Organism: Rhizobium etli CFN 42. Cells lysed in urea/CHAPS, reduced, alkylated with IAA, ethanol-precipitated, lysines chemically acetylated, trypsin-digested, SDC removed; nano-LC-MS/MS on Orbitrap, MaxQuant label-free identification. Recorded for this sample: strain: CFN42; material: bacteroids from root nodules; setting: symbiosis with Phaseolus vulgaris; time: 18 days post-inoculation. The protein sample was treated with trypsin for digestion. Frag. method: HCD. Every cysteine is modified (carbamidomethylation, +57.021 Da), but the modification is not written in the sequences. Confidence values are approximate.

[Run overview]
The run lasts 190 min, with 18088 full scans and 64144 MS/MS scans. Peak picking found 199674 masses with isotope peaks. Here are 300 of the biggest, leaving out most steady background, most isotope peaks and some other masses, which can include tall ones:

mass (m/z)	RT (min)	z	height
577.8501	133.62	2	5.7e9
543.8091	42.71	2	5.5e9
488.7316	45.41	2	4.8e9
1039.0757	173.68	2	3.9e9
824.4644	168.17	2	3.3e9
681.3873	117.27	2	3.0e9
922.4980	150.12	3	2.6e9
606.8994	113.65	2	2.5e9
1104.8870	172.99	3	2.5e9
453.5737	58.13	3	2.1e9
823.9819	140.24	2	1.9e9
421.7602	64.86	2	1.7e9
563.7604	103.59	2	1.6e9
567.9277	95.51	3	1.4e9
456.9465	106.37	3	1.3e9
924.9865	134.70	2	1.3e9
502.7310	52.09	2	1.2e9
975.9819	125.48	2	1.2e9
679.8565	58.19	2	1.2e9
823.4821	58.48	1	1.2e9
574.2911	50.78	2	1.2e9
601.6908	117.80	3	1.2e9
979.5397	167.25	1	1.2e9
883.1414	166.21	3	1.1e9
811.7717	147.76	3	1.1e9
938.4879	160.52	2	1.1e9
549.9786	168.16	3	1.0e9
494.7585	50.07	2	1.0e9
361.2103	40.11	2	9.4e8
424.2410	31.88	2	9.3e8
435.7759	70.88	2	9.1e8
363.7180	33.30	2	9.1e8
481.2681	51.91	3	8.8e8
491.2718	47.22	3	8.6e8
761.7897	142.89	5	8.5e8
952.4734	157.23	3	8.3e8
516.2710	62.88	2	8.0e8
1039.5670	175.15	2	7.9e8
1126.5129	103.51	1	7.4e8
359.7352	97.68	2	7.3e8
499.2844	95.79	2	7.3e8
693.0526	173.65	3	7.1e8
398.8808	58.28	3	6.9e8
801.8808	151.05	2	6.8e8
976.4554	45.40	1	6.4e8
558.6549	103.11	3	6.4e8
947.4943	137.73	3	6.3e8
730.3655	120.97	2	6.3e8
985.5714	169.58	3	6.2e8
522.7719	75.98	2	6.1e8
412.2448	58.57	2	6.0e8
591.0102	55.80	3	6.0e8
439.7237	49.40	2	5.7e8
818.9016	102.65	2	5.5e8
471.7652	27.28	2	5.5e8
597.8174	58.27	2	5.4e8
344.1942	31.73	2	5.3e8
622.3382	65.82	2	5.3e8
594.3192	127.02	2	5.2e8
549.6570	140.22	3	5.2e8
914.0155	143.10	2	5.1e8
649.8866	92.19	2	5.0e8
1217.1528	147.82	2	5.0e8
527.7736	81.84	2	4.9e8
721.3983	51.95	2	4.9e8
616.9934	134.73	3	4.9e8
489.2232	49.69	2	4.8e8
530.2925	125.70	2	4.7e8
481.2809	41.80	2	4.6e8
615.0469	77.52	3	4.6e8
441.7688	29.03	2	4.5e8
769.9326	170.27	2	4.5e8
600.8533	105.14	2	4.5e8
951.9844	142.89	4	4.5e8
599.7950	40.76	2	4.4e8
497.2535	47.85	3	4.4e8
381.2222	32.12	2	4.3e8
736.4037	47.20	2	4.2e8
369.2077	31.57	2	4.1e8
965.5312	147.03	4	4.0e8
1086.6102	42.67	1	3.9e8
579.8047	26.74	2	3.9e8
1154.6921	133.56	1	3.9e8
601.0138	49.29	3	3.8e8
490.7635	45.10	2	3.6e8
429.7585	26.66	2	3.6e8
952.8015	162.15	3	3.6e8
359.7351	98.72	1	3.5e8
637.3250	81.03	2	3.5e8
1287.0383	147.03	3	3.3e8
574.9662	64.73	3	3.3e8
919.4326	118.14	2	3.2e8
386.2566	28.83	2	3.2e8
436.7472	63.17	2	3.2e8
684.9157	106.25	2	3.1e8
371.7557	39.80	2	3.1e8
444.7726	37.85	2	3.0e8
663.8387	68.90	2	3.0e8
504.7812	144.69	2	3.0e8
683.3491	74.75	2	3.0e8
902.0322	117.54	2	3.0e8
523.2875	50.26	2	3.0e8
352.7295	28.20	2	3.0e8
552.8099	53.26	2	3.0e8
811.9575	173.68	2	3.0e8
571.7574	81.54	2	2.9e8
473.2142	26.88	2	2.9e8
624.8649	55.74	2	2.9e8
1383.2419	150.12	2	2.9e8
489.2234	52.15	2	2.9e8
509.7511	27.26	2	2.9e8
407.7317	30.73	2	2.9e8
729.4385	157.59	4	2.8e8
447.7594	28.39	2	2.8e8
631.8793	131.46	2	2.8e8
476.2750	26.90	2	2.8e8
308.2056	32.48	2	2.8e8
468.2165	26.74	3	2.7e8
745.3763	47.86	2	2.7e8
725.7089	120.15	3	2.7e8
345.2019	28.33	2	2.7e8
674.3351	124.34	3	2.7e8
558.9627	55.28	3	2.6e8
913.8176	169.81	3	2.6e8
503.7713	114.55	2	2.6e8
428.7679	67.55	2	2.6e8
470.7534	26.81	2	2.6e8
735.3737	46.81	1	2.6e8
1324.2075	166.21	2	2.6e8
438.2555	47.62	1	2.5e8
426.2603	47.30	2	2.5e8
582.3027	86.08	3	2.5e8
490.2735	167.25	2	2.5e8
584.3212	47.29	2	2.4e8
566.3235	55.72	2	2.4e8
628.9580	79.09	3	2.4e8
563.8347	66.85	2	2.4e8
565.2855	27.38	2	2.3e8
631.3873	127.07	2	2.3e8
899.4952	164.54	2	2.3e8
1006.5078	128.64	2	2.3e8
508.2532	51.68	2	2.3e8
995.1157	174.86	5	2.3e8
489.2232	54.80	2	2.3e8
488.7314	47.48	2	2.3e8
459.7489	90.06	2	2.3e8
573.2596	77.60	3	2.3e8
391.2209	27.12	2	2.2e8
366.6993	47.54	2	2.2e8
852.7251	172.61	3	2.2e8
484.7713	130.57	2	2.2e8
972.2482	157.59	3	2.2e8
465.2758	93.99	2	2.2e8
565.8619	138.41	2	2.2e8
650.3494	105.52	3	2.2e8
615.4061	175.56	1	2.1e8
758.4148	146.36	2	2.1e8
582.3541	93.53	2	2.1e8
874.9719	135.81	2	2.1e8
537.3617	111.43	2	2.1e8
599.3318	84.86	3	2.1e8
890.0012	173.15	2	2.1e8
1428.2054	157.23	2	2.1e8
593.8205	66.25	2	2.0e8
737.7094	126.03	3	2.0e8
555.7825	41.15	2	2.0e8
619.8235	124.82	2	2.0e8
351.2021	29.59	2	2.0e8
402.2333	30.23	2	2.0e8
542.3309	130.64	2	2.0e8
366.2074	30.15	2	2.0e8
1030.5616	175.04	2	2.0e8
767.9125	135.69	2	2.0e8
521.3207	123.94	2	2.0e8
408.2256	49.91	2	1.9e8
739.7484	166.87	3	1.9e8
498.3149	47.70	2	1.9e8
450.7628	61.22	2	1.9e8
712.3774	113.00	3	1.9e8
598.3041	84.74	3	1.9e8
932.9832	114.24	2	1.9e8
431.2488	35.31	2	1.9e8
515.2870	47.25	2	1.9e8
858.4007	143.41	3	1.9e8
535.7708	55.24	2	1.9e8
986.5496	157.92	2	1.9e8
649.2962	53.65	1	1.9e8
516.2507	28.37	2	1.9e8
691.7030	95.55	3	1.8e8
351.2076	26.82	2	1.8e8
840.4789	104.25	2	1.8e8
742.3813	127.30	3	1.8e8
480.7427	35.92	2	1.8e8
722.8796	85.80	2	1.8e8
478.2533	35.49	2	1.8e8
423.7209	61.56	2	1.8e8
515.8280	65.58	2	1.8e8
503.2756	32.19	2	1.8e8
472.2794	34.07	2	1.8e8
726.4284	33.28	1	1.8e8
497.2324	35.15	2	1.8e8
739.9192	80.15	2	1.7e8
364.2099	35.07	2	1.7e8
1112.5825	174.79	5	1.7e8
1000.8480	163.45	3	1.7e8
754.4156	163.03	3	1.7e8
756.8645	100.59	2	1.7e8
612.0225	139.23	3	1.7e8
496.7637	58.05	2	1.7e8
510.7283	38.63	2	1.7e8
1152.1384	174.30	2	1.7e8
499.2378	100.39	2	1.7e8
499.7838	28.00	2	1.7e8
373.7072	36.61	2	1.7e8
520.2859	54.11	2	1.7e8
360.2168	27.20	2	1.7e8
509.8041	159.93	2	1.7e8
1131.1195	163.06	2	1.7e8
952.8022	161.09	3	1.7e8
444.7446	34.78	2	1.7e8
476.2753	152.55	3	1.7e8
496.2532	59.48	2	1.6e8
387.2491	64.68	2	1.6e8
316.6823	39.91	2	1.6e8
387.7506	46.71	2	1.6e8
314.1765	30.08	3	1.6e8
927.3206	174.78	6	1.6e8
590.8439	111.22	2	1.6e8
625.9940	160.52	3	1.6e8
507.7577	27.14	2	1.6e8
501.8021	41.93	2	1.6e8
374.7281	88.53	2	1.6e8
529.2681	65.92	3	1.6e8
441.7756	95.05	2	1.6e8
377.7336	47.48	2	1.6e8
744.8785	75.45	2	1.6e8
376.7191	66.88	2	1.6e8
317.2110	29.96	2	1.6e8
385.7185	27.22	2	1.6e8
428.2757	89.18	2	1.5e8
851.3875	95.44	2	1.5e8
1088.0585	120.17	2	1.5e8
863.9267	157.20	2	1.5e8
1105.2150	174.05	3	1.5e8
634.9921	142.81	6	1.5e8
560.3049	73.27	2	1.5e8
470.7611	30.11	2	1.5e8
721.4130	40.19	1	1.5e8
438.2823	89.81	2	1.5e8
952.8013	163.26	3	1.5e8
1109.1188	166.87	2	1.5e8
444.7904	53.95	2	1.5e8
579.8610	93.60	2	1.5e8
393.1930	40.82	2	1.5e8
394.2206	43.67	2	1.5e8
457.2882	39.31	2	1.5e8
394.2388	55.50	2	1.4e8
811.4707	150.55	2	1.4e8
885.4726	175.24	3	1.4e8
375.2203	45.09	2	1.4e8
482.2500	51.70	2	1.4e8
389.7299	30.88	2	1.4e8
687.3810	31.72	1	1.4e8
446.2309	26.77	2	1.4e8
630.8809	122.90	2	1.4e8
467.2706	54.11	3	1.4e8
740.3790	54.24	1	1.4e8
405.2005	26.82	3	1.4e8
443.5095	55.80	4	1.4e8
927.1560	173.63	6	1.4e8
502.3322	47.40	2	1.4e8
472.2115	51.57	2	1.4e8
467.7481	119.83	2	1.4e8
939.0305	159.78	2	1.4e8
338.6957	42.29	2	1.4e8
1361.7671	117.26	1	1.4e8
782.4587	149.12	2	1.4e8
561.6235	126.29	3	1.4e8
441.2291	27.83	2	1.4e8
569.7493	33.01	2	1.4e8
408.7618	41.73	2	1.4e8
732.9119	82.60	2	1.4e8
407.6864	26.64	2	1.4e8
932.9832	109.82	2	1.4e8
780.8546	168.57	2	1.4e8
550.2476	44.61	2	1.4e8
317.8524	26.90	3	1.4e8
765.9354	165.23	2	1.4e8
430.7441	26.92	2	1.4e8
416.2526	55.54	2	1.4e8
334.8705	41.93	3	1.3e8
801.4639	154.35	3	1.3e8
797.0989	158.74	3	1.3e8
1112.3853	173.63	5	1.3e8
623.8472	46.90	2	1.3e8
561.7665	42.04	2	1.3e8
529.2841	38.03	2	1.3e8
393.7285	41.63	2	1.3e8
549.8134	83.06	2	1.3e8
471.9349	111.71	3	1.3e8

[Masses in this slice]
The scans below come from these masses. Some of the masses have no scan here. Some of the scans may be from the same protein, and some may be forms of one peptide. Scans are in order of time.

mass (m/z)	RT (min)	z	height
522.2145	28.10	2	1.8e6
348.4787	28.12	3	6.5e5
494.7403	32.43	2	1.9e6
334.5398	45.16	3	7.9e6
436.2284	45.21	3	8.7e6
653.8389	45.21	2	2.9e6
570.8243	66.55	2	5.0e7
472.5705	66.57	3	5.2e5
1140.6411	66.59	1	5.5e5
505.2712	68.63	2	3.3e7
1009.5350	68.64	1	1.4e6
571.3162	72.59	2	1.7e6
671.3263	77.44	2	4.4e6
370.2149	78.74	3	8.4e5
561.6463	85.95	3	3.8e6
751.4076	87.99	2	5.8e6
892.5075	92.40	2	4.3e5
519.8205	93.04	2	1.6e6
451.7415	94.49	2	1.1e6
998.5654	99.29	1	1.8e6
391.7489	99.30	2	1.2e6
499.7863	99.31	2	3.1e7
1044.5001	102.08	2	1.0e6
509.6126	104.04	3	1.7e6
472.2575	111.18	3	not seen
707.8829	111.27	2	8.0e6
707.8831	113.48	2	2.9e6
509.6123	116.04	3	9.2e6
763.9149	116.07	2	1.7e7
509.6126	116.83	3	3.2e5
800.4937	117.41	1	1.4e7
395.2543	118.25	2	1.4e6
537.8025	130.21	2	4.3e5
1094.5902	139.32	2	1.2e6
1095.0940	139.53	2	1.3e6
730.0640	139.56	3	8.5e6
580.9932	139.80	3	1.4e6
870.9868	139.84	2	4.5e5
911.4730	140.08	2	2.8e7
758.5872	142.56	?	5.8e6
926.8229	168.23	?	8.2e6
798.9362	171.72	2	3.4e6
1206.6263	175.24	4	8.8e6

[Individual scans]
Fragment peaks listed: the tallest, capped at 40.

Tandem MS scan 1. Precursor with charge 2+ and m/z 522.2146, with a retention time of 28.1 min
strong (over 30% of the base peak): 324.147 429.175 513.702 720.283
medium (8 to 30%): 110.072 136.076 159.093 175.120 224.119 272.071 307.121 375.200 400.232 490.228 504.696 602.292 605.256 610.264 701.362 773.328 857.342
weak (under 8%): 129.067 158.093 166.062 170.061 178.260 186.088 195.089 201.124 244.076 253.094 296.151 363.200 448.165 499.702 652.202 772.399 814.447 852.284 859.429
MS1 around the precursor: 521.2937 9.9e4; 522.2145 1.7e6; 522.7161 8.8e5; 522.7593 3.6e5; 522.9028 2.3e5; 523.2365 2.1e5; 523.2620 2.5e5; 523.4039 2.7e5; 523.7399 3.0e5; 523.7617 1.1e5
Likeliest peptide: WHDDDAER (99%)
Peak annotations: 513.702 [precursor-NH3++] | 429.175 [y7++] | 720.283 [y6] | 324.147 [b2] | 159.093 [imm(W)] | 857.342 [y7] | 375.200 [y3] | 175.120 [y1] | 605.256 [y5] | 490.228 [y4] | 110.072 [imm(H)] | 296.151 [a2] | 253.094 [int HD] | 158.093 [y1-NH3]

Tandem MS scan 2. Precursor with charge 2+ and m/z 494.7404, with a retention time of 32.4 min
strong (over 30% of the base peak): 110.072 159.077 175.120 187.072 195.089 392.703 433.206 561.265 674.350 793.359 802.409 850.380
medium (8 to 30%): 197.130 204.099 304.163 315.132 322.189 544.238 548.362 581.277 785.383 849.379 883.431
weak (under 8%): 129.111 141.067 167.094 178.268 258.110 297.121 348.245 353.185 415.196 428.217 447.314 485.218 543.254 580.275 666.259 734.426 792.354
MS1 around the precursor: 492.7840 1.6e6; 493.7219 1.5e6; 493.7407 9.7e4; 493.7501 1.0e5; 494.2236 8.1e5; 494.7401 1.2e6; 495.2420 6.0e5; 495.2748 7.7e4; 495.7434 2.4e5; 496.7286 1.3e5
Likeliest peptide: DAQLQEER (99%)
Peak annotations: 674.350 [y5] | 561.265 [y4] | 159.077 [a2] | 187.072 [b2] | 175.120 [y1] | 802.409 [y6] | 433.206 [y3] | 392.703 [y6-H2O++] | 785.383 [y6-NH3] | 315.132 [b3] | 304.163 [y2] | 544.238 [y4-NH3] | 543.254 [y4-H2O] | 297.121 [b3-H2O] | 258.110 [int QE] | 428.217 [b4] | 415.196 [y3-H2O]

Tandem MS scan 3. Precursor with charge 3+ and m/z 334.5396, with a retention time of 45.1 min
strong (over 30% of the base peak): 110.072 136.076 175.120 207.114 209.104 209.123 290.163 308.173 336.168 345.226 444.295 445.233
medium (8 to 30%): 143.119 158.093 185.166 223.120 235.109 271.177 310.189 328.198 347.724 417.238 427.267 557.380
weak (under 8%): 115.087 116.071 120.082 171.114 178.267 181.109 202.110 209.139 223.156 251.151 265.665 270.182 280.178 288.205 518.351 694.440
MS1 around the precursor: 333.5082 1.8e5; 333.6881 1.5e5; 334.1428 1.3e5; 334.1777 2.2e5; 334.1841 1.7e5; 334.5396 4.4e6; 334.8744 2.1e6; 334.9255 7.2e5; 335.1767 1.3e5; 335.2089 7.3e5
Likeliest peptide: HAVHLVGLR (99%)
Peak annotations: 110.072 [imm(H)] | 444.295 [y4] | 345.226 [y3] | 308.173 [b3] | 175.120 [y1] | 290.163 [b3-H2O] | 209.104 [b2] | 445.233 [b4] | 557.380 [y5] | 223.120 [b4++] | 417.238 [a4] | 158.093 [y1-NH3] | 143.119 [int AV-CO] | 328.198 [y3-NH3] | 427.267 [y4-NH3] | 347.724 [y6++] | 271.177 [y2-NH3] | 181.109 [a2] | 288.205 [y2] | 171.114 [int AV] | 251.151 [int HL] | 270.182 [int LVG] | 223.156 [int HL-CO] | 280.178 [a3] | 694.440 [y6]

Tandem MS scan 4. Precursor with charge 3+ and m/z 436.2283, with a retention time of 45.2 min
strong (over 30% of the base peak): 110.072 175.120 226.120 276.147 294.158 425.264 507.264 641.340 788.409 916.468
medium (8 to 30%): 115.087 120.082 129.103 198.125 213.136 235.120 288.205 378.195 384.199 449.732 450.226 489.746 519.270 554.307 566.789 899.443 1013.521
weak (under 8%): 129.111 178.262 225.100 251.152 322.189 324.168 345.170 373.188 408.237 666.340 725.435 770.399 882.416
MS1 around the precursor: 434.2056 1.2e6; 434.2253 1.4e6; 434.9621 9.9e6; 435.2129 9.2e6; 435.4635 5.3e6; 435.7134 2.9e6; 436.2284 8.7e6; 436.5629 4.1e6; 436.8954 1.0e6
Likeliest peptide: GVHPQFSEHLR (99%)
Peak annotations: 110.072 [imm(H)] | 788.409 [y6] | 276.147 [b3-H2O] | 641.340 [y5] | 425.264 [y3] | 507.264 [y8++] | 226.120 [int PQ] | 175.120 [y1] | 294.158 [b3] | 916.468 [y7] | 120.082 [imm(F)] | 288.205 [y2] | 129.103 [a2] | 384.199 [y9+++] | 554.307 [y4] | 450.226 [y7-NH3++] | 213.136 [y3++] | 519.270 [b5] | 235.120 [int HP] | 899.443 [y7-NH3] | 198.125 [int PQ-CO] | 449.732 [y7-H2O++] | 566.789 [b10++] | 1013.521 [y8] | 408.237 [y3-NH3] | 373.188 [int PQF] | 666.340 [b6] | 251.152 [int HL] | 770.399 [y6-H2O] | 882.416 [b8]

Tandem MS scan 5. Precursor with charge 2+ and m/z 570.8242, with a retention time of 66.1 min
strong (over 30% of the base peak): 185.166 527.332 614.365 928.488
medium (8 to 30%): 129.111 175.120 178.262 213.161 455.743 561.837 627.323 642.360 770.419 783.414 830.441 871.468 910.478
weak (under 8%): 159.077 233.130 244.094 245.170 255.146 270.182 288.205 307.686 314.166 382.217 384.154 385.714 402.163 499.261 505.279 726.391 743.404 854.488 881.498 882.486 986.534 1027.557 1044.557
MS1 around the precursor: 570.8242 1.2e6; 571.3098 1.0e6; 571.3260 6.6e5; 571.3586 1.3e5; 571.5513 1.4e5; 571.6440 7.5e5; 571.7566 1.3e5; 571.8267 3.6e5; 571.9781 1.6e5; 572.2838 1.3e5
Likeliest peptide: LVGTQDPAAIR (99%)
Peak annotations: 928.488 [y9] | 185.166 [a2] | 527.332 [y5] | 213.161 [b2] | 642.360 [y6] | 770.419 [y7] | 455.743 [y9-H2O++] | 175.120 [y1] | 871.468 [y8] | 910.478 [y9-H2O] | 505.279 [y10-H2O++] | 270.182 [b3] | 1027.557 [y10] | 244.094 [int QD] | 402.163 [int GTQD] | 288.205 [y2] | 159.077 [int GT] | 385.714 [y7++]
Another precursor seems to contribute: QRVDQVGVSEPTIQR, 3+, precursor 571.31. Ions: 499.261 [b4] | 614.365 [y5] | 627.323 [b5] | 726.391 [b6] | 743.404 [y6] | 783.414 [b7] | 830.441 [y7] | 882.486 [b8] | 986.534 [y9]

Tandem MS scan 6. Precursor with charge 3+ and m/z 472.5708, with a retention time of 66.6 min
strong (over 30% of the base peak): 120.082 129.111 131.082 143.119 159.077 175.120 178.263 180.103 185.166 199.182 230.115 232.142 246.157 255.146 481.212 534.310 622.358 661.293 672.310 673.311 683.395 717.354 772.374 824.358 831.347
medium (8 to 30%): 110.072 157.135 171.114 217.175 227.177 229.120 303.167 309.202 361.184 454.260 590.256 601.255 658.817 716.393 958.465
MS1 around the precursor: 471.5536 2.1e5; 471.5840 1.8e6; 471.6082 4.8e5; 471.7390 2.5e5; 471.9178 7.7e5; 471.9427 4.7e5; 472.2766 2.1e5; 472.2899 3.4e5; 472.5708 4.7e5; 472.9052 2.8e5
Likeliest peptide: VLELHYGDEQGR (98%)
Peak annotations: 175.120 [y1] | 824.358 [y7] | 481.212 [y8++] | 661.293 [y6] | 232.142 [y2] | 185.166 [a2] | 110.072 [imm(H)] | 658.817 [y11++]

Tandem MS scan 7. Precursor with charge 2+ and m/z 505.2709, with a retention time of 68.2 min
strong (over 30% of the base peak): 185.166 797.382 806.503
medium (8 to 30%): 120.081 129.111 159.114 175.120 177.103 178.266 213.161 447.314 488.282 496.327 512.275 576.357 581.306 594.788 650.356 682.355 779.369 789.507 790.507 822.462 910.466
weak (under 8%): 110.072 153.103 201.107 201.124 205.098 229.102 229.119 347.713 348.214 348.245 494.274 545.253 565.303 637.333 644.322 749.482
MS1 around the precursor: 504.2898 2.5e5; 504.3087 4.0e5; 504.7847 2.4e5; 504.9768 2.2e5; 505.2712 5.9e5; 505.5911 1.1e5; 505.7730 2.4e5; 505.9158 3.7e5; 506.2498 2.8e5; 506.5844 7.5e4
Likeliest peptide: VIDTSTAFR (99%)
Peak annotations: 797.382 [y7] | 185.166 [a2] | 682.355 [y6] | 175.120 [y1] | 213.161 [b2] | 120.081 [imm(F)] | 581.306 [y5] | 910.466 [y8] | 779.369 [y7-H2O] | 201.124 [int ID-CO] | 229.119 [int ID] | 494.274 [y4]

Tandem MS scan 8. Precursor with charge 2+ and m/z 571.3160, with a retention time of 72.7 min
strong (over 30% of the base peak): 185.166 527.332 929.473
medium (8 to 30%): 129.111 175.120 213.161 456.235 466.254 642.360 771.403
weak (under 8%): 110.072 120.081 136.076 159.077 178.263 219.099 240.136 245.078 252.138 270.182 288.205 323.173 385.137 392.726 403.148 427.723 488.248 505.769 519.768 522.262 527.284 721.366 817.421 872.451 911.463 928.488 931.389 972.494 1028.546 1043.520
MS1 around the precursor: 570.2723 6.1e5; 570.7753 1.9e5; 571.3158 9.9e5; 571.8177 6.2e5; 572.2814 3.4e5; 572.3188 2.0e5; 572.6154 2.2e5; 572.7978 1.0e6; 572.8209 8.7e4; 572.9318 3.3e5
Compared with scan 5, this peptide measures about 0.98 Da heavier. Recurring here: scan 5's b2, b3, y1, y2, y5 and y6. Shifted by that mass: that scan's y7 to 771.403, y8 to 872.451, y9 to 929.473, y10 to 1028.546.
Likeliest peptide: LVGTQ[Deamidated]DPAAIR (99%)
Peak annotations: 929.473 [y9] | 185.166 [a2] | 527.332 [y5] | 213.161 [b2] | 642.360 [y6] | 175.120 [y1] | 771.403 [y7] | 456.235 [y9-H2O++] | 911.463 [y9-H2O] | 872.451 [y8] | 1028.546 [y10] | 505.769 [y10-H2O++] | 270.182 [b3] | 288.205 [y2] | 245.078 [int Q[Deamidated]D] | 159.077 [int GT] | 427.723 [y8-H2O++] | 403.148 [int GTQ[Deamidated]D] | 240.136 [int PAA]

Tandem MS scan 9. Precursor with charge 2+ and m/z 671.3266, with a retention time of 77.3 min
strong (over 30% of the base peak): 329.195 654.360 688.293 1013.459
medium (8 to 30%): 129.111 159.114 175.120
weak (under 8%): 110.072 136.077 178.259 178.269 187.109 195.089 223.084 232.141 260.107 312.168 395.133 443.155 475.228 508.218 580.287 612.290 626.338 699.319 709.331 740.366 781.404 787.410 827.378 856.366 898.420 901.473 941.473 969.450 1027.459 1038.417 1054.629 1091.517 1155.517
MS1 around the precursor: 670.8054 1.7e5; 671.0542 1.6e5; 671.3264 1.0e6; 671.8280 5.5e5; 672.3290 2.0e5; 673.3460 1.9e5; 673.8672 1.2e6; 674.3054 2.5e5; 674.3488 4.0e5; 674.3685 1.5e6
Likeliest peptide: no reliable match

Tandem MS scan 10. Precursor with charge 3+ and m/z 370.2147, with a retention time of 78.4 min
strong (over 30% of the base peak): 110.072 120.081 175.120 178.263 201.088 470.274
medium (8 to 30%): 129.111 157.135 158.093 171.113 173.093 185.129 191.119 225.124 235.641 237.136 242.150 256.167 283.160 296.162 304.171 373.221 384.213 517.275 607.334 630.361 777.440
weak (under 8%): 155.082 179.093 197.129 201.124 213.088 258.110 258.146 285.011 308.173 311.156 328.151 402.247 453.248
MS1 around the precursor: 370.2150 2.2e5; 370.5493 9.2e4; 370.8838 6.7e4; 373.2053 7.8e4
Likeliest peptide: FALAVHPPTR (99%)
Peak annotations: 120.081 [imm(F)] | 470.274 [y4] | 110.072 [imm(H)] | 175.120 [y1] | 191.119 [a2] | 607.334 [y5] | 296.162 [int PPT] | 373.221 [y3] | 157.135 [int AL-CO] | 185.129 [int AL] | 777.440 [y7] | 304.171 [y5++] | 256.167 [int ALA] | 237.136 [int VH] | 235.641 [y4++] | 158.093 [y1-NH3] | 171.113 [int AV] | 453.248 [y4-NH3] | 308.173 [int AVH]

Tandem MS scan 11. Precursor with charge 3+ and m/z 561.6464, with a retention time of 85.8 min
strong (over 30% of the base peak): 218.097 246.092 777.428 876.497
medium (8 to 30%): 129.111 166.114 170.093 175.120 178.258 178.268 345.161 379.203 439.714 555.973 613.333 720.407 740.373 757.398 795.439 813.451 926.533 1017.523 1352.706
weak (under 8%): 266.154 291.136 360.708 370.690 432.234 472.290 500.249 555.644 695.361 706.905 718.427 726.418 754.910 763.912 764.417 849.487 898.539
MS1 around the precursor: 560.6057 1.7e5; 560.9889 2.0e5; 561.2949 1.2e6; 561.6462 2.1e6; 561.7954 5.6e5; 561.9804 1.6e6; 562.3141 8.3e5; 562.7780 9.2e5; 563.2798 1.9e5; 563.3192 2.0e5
Likeliest peptide: RDVELLSIPEAERR (99%)
Peak annotations: 379.203 [y6++] | 757.398 [y6] | 166.114 [y2++] | 813.451 [b7] | 555.973 [precursor-NH3+++] | 175.120 [y1] | 795.439 [b7-H2O] | 926.533 [b8] | 613.333 [b5] | 740.373 [y6-NH3] | 1352.706 [b12] | 898.539 [a8] | 764.417 [y13++ isotope] | 266.154 [y4++] | 370.690 [y6-NH3++] | 754.910 [b13++] | 726.418 [b6] | 763.912 [y13++] | 500.249 [b4] | 555.644 [precursor-H2O+++]
Another precursor seems to contribute: NMVGPAYTLR, 2+, precursor 561.29. Ions: 246.092 [b2] | 345.161 [b3] | 720.407 [y6] | 777.428 [y7] | 876.497 [y8]

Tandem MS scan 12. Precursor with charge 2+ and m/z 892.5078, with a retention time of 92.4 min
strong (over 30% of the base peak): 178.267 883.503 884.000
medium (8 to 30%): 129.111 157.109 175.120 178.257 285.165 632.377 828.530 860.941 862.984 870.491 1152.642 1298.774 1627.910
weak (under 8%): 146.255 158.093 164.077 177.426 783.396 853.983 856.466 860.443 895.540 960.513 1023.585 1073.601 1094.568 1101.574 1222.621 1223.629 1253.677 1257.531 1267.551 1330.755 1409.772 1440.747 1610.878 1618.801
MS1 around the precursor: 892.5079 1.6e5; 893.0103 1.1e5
Likeliest peptide: RPVTGTVLAQETGVSLR (99%)
Peak annotations: 884.000 [precursor-NH3++] | 883.503 [precursor-H2O++] | 175.120 [y1] | 1627.910 [y16] | 1152.642 [b11] | 157.109 [y1-H2O] | 632.377 [y6] | 895.540 [b9] | 1330.755 [y13] | 1073.601 [y10] | 1610.878 [y16-NH3] | 1409.772 [b14] | 1253.677 [b12] | 960.513 [y9] | 1023.585 [b10] | 158.093 [y1-NH3]

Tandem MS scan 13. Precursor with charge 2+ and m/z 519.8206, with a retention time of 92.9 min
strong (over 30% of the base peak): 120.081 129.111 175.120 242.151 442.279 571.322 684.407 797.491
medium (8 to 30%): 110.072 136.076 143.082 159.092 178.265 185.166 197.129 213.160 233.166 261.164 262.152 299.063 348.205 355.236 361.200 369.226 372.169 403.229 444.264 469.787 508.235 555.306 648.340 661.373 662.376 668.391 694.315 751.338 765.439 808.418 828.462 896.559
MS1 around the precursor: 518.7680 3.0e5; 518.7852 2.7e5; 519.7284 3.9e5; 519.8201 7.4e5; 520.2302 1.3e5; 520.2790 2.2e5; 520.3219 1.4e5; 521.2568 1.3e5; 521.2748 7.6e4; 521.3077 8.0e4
Likeliest peptide: IAAVLPADLR (60%)
Peak annotations: 684.407 [y6] | 571.322 [y5] | 242.151 [int AAV] | 175.120 [y1] | 355.236 [b4] | 403.229 [y3]

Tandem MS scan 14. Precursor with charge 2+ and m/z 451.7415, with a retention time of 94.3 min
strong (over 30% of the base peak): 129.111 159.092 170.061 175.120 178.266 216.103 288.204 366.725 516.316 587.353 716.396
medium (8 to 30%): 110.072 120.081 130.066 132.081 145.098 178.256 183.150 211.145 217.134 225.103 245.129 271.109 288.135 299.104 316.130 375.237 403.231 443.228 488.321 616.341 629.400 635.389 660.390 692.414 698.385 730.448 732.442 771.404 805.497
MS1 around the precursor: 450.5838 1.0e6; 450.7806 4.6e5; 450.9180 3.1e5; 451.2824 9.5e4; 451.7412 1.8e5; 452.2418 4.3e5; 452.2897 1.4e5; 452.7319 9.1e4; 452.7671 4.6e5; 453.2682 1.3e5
Likeliest peptide: WEALLDR (98%)
Peak annotations: 587.353 [y5] | 716.396 [y6] | 175.120 [y1] | 159.092 [imm(W)] | 516.316 [y4] | 403.231 [y3] | 698.385 [y6-H2O] | 288.135 [a2] | 316.130 [b2] | 443.228 [precursor-NH3++]

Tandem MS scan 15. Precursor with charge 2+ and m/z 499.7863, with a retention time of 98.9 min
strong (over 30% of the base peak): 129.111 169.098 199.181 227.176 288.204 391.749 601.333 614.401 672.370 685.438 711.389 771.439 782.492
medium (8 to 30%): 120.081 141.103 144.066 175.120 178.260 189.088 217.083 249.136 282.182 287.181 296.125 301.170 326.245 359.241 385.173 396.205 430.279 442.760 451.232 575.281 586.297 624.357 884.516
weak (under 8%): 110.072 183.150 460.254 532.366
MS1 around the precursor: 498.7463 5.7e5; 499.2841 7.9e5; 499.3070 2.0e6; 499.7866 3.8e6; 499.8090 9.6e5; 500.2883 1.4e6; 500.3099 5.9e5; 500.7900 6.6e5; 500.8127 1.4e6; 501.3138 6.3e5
Likeliest peptide: DTPAIAAALR (99%)
Peak annotations: 391.749 [y8++] | 614.401 [y6] | 782.492 [y8] | 288.204 [y2] | 685.438 [y7] | 430.279 [y4] | 175.120 [y1] | 189.088 [a2] | 282.182 [int PAI] | 359.241 [y3] | 217.083 [b2] | 385.173 [b4] | 296.125 [b3-H2O]
Another precursor seems to contribute: LIVAPTDLR, 2+, precursor 499.31. Ions: 227.176 [b2] | 326.245 [b3] | 601.333 [y5] | 672.370 [y6] | 771.439 [y7]

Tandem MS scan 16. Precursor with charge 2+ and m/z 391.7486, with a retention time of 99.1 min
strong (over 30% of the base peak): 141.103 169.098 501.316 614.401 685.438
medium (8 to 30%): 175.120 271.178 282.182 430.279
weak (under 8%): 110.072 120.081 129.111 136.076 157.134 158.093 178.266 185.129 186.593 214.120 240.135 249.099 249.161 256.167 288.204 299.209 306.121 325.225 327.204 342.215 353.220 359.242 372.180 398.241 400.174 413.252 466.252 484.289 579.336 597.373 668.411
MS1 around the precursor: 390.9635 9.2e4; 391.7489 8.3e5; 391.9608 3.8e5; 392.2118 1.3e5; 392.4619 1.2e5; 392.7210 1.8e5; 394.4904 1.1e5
Against scan 15, this peptide measures about 216.08 Da lighter. The two peak together, so the shorter may have broken off the longer in the ion source. Shared peaks include that scan's y1, y2, y3, y4, y6 and y7. Shifted by that mass: that scan's b4 to 169.098 (b2 here).
Likeliest peptide: PAIAAALR (99%)
Peak annotations: 614.401 [y6] | 685.438 [y7] | 501.316 [y5] | 169.098 [b2] | 141.103 [a2] | 430.279 [y4] | 175.120 [y1] | 282.182 [b3] | 271.178 [y2-NH3] | 327.204 [int AIAA] | 359.242 [y3] | 157.134 [int AI-CO] | 342.215 [y3-NH3] | 256.167 [int AIA] | 185.129 [int AI] | 214.120 [int AAA] | 158.093 [y1-NH3] | 413.252 [y4-NH3] | 353.220 [b4] | 484.289 [y5-NH3] | 288.204 [y2] | 597.373 [y6-NH3] | 325.225 [a4] | 668.411 [y7-NH3]

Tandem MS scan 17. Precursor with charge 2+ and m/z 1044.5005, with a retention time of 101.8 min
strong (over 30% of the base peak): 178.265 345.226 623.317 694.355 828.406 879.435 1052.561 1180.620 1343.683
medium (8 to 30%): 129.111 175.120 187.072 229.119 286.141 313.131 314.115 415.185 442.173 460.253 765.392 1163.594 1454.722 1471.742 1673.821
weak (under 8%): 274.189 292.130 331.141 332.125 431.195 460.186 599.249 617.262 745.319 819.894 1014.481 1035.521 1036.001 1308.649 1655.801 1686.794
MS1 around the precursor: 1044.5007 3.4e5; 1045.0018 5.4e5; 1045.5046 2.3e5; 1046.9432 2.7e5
Likeliest peptide: unassigned

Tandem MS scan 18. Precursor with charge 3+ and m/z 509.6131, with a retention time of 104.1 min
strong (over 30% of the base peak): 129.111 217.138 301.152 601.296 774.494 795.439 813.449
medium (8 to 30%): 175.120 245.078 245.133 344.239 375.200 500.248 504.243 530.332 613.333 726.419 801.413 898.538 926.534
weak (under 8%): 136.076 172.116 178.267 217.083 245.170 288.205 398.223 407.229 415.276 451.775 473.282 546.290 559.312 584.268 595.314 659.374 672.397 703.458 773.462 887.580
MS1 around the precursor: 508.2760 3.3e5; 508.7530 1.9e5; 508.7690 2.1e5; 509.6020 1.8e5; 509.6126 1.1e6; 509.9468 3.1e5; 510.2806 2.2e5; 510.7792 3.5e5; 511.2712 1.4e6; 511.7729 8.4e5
Against scan 11, this peptide measures about 156.10 Da lighter. Shared peaks include that scan's b4, b5, b6, b7, b8 and y1. Moved by the same mass, divided by the ion's charge: scan 11's y6 to 601.296 (y5 here), y6++ to 301.152 (y5++ here).
Likeliest peptide: RDVELLSIPEAER (99%)
Peak annotations: 601.296 [y5] | 795.439 [b7-H2O] | 301.152 [y5++] | 813.449 [b7] | 613.333 [b5] | 500.248 [b4] | 175.120 [y1] | 801.413 [y7] | 726.419 [b6] | 898.538 [a8] | 375.200 [y3] | 926.534 [b8] | 504.243 [y4] | 398.223 [b7-H2O++] | 407.229 [b7++] | 584.268 [y5-NH3]

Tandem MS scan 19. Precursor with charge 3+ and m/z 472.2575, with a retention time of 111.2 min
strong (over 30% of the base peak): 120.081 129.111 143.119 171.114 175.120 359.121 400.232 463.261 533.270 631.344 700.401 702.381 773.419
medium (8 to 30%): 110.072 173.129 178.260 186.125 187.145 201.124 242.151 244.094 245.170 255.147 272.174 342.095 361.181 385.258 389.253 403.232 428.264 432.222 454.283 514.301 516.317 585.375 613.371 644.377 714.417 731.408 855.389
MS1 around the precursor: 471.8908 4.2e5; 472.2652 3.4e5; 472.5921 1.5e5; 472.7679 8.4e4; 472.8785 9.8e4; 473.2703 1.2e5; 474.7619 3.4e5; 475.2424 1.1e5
Likeliest peptide: GLVGEEVVVTAADR (90%)
Peak annotations: 143.119 [a2] | 175.120 [y1] | 171.114 [b2] | 533.270 [y5] | 432.222 [y4] | 731.408 [y7] | 361.181 [y3]

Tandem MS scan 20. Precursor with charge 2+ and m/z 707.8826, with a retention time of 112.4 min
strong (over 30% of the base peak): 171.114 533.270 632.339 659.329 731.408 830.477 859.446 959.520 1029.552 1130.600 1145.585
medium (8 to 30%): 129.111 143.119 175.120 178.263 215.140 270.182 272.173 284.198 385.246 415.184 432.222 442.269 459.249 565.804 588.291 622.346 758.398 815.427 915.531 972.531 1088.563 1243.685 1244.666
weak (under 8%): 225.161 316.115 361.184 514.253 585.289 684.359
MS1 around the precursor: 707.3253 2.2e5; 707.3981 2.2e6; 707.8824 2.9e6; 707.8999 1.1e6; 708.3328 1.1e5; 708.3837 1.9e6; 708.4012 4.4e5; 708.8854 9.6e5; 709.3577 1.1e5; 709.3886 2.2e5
Same neutral mass as scan 19, in a different charge state. Recurring here: that scan's b2, y1, y3, y4, y5 and y7.
Likeliest peptide: GLVGEEVVVTAADR (99%)
Peak annotations: 1145.585 [y11] | 731.408 [y7] | 959.520 [y9] | 632.339 [y6] | 830.477 [y8] | 171.114 [b2] | 533.270 [y5] | 143.119 [a2] | 175.120 [y1] | 1088.563 [y10] | 432.222 [y4] | 415.184 [int VGEE] | 270.182 [b3] | 316.115 [int GEE] | 585.289 [b6] | 684.359 [b7] | 361.184 [y3]

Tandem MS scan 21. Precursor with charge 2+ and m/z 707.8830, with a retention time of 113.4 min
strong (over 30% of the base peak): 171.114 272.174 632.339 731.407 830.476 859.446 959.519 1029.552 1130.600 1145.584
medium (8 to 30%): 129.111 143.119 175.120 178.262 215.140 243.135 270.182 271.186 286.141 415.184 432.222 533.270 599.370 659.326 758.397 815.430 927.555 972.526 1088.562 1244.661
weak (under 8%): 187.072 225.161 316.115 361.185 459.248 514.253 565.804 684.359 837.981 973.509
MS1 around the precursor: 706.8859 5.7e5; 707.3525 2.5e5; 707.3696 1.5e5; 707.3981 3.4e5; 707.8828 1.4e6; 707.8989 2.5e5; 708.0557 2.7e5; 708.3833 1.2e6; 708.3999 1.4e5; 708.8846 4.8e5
Same neutral mass as scan 19, at another charge, but 2 min later. The peaks in common include scan 19's b2, y1, y3, y4, y5 and y7.
Likeliest peptide: GLVGEEVVVTAADR (99%)
Peak annotations: 1145.584 [y11] | 731.407 [y7] | 959.519 [y9] | 830.476 [y8] | 632.339 [y6] | 171.114 [b2] | 533.270 [y5] | 175.120 [y1] | 143.119 [a2] | 1088.562 [y10] | 1244.661 [y12] | 432.222 [y4] | 415.184 [int VGEE] | 270.182 [b3] | 286.141 [int VGE] | 361.185 [y3] | 187.072 [int GE] | 316.115 [int GEE] | 684.359 [b7]

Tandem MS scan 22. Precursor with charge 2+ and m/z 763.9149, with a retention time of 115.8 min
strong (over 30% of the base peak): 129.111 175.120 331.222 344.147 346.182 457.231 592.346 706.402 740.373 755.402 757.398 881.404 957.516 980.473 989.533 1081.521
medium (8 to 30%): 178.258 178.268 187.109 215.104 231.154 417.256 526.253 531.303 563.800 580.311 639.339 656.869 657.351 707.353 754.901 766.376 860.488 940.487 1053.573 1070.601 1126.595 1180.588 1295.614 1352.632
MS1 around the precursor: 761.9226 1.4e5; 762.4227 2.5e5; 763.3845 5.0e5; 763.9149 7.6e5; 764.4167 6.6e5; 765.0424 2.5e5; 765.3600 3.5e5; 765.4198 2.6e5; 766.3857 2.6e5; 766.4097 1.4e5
Compared with scan 11, this peptide measures about 156.10 Da lighter. Recurring here: scan 11's y1 and y6. Moved by the same mass: scan 11's b4 to 344.147 (b3 here), b5 to 457.231 (b4 here), b7 to 657.351 (b6 here).
Likeliest peptide: DVELLSIPEAERR (99%)
Peak annotations: 706.402 [y12++] | 757.398 [y6] | 344.147 [b3] | 175.120 [y1] | 740.373 [y6-NH3] | 457.231 [b4] | 755.402 [precursor-NH3++] | 592.346 [y10++] | 957.516 [y8] | 331.222 [y2] | 639.339 [b6-H2O] | 940.487 [y8-NH3] | 215.104 [b2] | 1070.601 [y9] | 187.109 [a2] | 656.869 [y11++] | 657.351 [b6] | 531.303 [y4] | 1053.573 [y9-NH3]

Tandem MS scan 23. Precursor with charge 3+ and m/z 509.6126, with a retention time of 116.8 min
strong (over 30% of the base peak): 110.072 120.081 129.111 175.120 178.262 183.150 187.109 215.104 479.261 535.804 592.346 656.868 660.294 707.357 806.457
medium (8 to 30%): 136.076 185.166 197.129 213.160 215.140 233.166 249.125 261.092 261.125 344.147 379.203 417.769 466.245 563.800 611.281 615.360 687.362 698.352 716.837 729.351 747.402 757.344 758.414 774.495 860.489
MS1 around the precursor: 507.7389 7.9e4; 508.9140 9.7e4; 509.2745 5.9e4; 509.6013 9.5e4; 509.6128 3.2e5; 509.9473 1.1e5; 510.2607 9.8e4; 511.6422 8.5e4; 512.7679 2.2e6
The same neutral mass as scan 22, in a different charge state. Shared peaks include scan 22's b2, b3, y1, y10++ and y11++.
Likeliest peptide: DVELLSIPEAERR (99%)
Peak annotations: 187.109 [a2] | 656.868 [y11++] | 535.804 [y9++] | 175.120 [y1] | 592.346 [y10++] | 479.261 [y8++] | 215.104 [b2] | 344.147 [b3] | 379.203 [y6++]

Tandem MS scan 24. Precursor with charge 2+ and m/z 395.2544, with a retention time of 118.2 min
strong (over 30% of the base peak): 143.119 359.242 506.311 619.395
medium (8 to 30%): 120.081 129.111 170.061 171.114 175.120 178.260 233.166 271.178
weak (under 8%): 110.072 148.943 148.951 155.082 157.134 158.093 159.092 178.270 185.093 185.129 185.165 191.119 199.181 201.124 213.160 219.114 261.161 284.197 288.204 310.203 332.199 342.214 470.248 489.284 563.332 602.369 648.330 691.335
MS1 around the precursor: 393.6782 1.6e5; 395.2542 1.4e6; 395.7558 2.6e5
Likeliest peptide: GIIFALR (99%)
Peak annotations: 506.311 [y4] | 143.119 [a2] | 619.395 [y5] | 359.242 [y3] | 175.120 [y1] | 120.081 [imm(F)] | 171.114 [b2] | 233.166 [int IF-CO] | 271.178 [y2-NH3] | 261.161 [int IF] | 332.199 [int IFA] | 342.214 [y3-NH3] | 158.093 [y1-NH3] | 489.284 [y4-NH3] | 219.114 [int FA] | 288.204 [y2] | 185.129 [int AL] | 602.369 [y5-NH3] | 310.203 [y5++] | 157.134 [int AL-CO] | 284.197 [b3] | 191.119 [int FA-CO]

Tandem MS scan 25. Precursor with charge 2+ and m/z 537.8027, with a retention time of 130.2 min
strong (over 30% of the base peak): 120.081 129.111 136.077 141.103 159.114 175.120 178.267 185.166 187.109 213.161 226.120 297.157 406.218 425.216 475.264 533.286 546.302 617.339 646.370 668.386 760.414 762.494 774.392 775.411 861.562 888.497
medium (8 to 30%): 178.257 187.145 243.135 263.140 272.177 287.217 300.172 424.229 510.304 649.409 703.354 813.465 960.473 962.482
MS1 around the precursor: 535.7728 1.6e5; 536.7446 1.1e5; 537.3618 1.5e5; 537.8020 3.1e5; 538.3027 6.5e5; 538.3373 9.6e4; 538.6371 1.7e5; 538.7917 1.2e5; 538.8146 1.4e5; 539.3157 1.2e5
Likeliest peptide: SVLELTWAR (99%)
Peak annotations: 888.497 [y7] | 159.114 [a2] | 775.411 [y6] | 175.120 [y1] | 646.370 [y5] | 187.109 [b2] | 533.286 [y4]

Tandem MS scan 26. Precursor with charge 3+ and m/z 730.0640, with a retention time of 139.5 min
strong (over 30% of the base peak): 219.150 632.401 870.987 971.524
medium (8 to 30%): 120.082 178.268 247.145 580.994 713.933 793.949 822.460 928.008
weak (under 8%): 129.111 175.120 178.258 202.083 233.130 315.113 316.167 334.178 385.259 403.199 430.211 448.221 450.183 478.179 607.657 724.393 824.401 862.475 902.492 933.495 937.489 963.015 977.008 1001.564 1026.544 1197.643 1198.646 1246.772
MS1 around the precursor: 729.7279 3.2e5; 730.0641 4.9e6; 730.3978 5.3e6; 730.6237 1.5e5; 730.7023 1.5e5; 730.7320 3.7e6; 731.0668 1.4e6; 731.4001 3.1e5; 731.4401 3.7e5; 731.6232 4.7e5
Likeliest peptide: FVSNPGCYPTGAIGLIRPLR (90%)
Peak annotations: 870.987 [y16++] | 971.524 [y18++] | 632.401 [y12++] | 219.150 [a2] | 822.460 [y15++] | 713.933 [y13++] | 247.145 [b2] | 120.082 [imm(F)] | 793.949 [y14++] | 928.008 [y17++] | 315.113 [int PGC] | 334.178 [b3] | 175.120 [y1] | 724.393 [precursor-NH3+++] | 862.475 [y16-NH3++] | 430.211 [b4-H2O] | 202.083 [int SN] | 316.167 [b3-H2O] | 1246.772 [y12-NH3] | 478.179 [int PGCY] | 448.221 [b4] | 963.015 [y18-NH3++] | 385.259 [y3]

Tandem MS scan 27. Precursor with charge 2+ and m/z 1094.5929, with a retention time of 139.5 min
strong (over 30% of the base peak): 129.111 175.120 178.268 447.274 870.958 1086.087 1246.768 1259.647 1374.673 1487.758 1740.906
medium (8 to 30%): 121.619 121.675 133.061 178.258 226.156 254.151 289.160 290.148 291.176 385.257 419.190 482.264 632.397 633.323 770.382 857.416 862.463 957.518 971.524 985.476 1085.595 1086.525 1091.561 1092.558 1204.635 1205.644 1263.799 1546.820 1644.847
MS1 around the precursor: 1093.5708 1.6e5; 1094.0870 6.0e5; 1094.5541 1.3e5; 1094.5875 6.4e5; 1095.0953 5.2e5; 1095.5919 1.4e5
The same neutral mass as scan 26, at another charge and at about the same time. The peaks in common include that scan's y1, y3, y12++ and y18++.
Likeliest peptide: FVSNPGCYPTGAIGLIRPLR (60%)
Peak annotations: 1086.087 [precursor-NH3++] | 175.120 [y1] | 1246.768 [y12-NH3] | 1085.595 [precursor-H2O++] | 971.524 [y18++] | 385.257 [y3] | 1263.799 [y12] | 632.397 [y12++]

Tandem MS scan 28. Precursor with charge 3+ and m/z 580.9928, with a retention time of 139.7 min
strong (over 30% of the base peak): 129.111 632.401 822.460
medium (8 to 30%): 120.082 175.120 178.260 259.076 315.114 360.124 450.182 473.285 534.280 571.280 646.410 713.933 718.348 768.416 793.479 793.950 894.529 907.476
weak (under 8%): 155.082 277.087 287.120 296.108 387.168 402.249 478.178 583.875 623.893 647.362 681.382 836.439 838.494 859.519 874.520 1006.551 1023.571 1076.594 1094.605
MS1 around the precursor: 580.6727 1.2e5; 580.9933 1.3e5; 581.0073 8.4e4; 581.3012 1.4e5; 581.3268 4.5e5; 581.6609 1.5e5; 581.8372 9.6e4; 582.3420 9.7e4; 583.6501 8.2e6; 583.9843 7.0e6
Against scan 26, the neutral mass is about 447.21 Da lighter. Shared peaks include that scan's y1, y12++, y13++, y14++ and y15++.
Likeliest peptide: PGCYPTGAIGLIRPLR (90%)
Peak annotations: 632.401 [y12++] | 822.460 [y15++] | 315.114 [b3] | 713.933 [y13++] | 793.950 [y14++] | 175.120 [y1] | 450.182 [a4] | 155.082 [b2] | 478.178 [b4] | 287.120 [a3] | 583.875 [y11++] | 623.893 [y12-NH3++]

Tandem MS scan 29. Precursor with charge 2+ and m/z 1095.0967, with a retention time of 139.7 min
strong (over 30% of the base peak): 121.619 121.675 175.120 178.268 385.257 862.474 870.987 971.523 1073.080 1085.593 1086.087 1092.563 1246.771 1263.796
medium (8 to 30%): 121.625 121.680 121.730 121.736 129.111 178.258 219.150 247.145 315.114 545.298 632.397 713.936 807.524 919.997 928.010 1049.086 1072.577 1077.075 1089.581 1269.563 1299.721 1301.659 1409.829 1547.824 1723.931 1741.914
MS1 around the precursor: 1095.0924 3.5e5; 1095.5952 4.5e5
Likeliest peptide: FVSNPGCYPTGAIGLIRPLR selected as M+1 (90%)
Peak annotations: 1246.771 [y12-NH3] | 870.987 [y16++] | 1086.087 [precursor-NH3++] | 175.120 [y1] | 385.257 [y3] | 1263.796 [y12] | 862.474 [y16-NH3++] | 1085.593 [precursor-H2O++] | 971.523 [y18++] | 219.150 [a2] | 247.145 [b2] | 1409.829 [y13-NH3] | 1723.931 [y16-NH3] | 928.010 [y17++] | 315.114 [int PGC] | 807.524 [y7-NH3] | 632.397 [y12++] | 713.936 [y13++]

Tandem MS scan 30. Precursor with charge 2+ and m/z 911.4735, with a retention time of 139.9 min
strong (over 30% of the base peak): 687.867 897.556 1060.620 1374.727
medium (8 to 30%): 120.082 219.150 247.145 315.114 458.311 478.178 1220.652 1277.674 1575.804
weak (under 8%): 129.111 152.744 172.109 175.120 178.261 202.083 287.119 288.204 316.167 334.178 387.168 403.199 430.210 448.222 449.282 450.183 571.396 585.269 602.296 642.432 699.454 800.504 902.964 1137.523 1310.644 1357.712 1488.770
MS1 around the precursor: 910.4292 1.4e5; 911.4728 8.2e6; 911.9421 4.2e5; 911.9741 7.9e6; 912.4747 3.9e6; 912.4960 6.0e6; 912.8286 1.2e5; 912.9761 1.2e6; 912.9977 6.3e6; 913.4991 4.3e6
Against scan 26, the neutral mass is about 366.24 Da lighter. The peaks in common include that scan's b2, b3, b4 and y1. Shifted by that mass, divided by the ion's charge: that scan's y12++ to 449.282 (y9++ here), y16++ to 687.867 (y13++ here).
Likeliest peptide: FVSNPGCYPTGAIGLIR (99%)
Peak annotations: 897.556 [y9] | 1374.727 [y13] | 1060.620 [y10] | 687.867 [y13++] | 219.150 [a2] | 1277.674 [y12] | 247.145 [b2] | 1220.652 [y11] | 315.114 [int PGC] | 120.082 [imm(F)] | 458.311 [y4] | 1575.804 [y15] | 478.178 [int PGCY] | 699.454 [y7] | 175.120 [y1] | 800.504 [y8] | 334.178 [b3] | 316.167 [b3-H2O] | 430.210 [b4-H2O] | 571.396 [y5] | 448.222 [b4] | 202.083 [int SN] | 585.269 [b6-NH3] | 288.204 [y2] | 602.296 [b6] | 1488.770 [y14] | 449.282 [y9++] | 902.964 [precursor-NH3++] | 642.432 [y6] | 1357.712 [y13-NH3]

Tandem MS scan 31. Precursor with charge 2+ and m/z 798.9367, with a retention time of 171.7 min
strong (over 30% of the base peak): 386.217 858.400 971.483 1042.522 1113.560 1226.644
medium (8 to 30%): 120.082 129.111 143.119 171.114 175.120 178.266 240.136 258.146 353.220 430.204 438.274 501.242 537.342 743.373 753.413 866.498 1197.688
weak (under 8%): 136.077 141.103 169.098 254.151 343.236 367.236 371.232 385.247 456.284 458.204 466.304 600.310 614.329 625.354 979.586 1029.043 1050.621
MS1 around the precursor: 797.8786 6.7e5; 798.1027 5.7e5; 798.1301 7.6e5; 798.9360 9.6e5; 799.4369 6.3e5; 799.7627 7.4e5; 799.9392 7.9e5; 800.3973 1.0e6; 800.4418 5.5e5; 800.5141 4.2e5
Likeliest peptide: VASILAALDEIDPGGR (99%)
Peak annotations: 386.217 [y4] | 1113.560 [y11] | 1042.522 [y10] | 858.400 [y8] | 971.483 [y9] | 1226.644 [y12] | 501.242 [y5] | 240.136 [b3-H2O] | 353.220 [b4-H2O] | 743.373 [y7] | 258.146 [b3] | 143.119 [a2] | 175.120 [y1] | 171.114 [b2] | 537.342 [b6-H2O] | 385.247 [int ASIL] | 343.236 [a4] | 371.232 [b4] | 614.329 [y6] | 466.304 [b5-H2O]

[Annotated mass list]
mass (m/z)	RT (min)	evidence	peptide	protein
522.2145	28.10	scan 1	WHDDDAER	Hypothetical conserved protein (Q2K8Q7)
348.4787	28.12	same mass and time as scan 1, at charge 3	WHDDDAER	Hypothetical conserved protein (Q2K8Q7)
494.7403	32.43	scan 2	DAQLQEER	Hypothetical conserved protein (Q2K8Q7)
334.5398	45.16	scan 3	HAVHLVGLR	Hypothetical conserved protein (Q2K8Q7)
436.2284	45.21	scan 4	GVHPQFSEHLR	Hypothetical conserved protein (Q2K8Q7)
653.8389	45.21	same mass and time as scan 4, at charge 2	GVHPQFSEHLR	Hypothetical conserved protein (Q2K8Q7)
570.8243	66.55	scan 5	LVGTQDPAAIR	dapE1
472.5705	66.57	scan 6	VLELHYGDEQGR	Probable transcriptional regulator protein (Q2KDY2)
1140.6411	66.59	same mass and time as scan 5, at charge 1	LVGTQDPAAIR	dapE1
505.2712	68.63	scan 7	VIDTSTAFR	argC
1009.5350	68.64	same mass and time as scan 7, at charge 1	VIDTSTAFR	argC
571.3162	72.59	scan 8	LVGTQ[Deamidated]DPAAIR	dapE1
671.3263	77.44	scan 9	unknown	-
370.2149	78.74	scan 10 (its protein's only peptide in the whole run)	FALAVHPPTR	Probable cytochrome-c oxidase, subunit I protein (Q2KBJ3) (rests on one peptide)
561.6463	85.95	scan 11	RDVELLSIPEAERR	argC
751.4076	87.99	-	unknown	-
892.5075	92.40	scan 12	RPVTGTVLAQETGVSLR	Probable transcriptional regulator protein (Q2KDY2)
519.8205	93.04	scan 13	IAAVLPADLR (uncertain)	a variant or close relative of Probable transcriptional regulator protein (Q2KDY2), if the peptide is right
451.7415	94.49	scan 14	WEALLDR	Hypothetical conserved protein (Q2K8Q7)
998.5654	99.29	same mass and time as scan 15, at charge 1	DTPAIAAALR	dapE1
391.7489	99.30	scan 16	PAIAAALR	dapE1
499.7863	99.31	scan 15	DTPAIAAALR	dapE1
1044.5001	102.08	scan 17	unknown	-
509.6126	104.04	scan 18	RDVELLSIPEAER	argC
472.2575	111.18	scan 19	GLVGEEVVVTAADR	dapE1
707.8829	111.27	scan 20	GLVGEEVVVTAADR	dapE1
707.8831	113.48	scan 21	GLVGEEVVVTAADR	dapE1
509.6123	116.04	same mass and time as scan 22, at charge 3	DVELLSIPEAERR	argC
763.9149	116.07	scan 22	DVELLSIPEAERR	argC
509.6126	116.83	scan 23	DVELLSIPEAERR	argC
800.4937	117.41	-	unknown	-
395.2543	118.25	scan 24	GIIFALR	Hypothetical conserved protein (Q2K8Q7)
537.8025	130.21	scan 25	SVLELTWAR	dapE1
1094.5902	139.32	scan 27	FVSNPGCYPTGAIGLIRPLR (uncertain)	argC, if the peptide is right
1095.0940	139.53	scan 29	FVSNPGCYPTGAIGLIRPLR selected as M+1	argC
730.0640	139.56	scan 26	FVSNPGCYPTGAIGLIRPLR	argC
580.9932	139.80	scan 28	PGCYPTGAIGLIRPLR	argC
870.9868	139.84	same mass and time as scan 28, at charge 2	PGCYPTGAIGLIRPLR	argC
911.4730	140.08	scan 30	FVSNPGCYPTGAIGLIR	argC
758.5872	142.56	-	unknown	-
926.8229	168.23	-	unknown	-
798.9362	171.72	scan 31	VASILAALDEIDPGGR	Hypothetical conserved protein (Q2K8Q7)
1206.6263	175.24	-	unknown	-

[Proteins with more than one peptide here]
- Scans 1, 2, 3, 4, 14, 24 and 31: 7 peptides of Hypothetical conserved protein (RHE_CH01994, Q2K8Q7). These scans cover residues 445-455, 568-583, 686-692, 789-796, 861-867, 951-959 and 1227-1234 of its 1238 residues.
- Scans 5, 8, 15, 16, 19, 20, 21 and 25: 5 peptides of Succinyl-diaminopimelate desuccinylase protein (dapE1, Q2KDW3). These scans cover residues 195-218, 296-304 and 337-347 of its 462 residues.
- Scans 6 and 12: 2 peptides of Probable transcriptional regulator protein (RHE_CH00129, Q2KDY2). These scans cover residues 21-37 and 151-162 of its 231 residues. Scan 13 may belong here too.
- Scans 7, 11, 18, 22, 23, 26, 28, 29 and 30: 7 peptides of N-acetyl-gamma-glutamyl-phosphate reductase (argC, Q2K9W7). These scans cover residues 26-39, 78-86 and 111-130 of its 310 residues. Scan 27 may belong here too.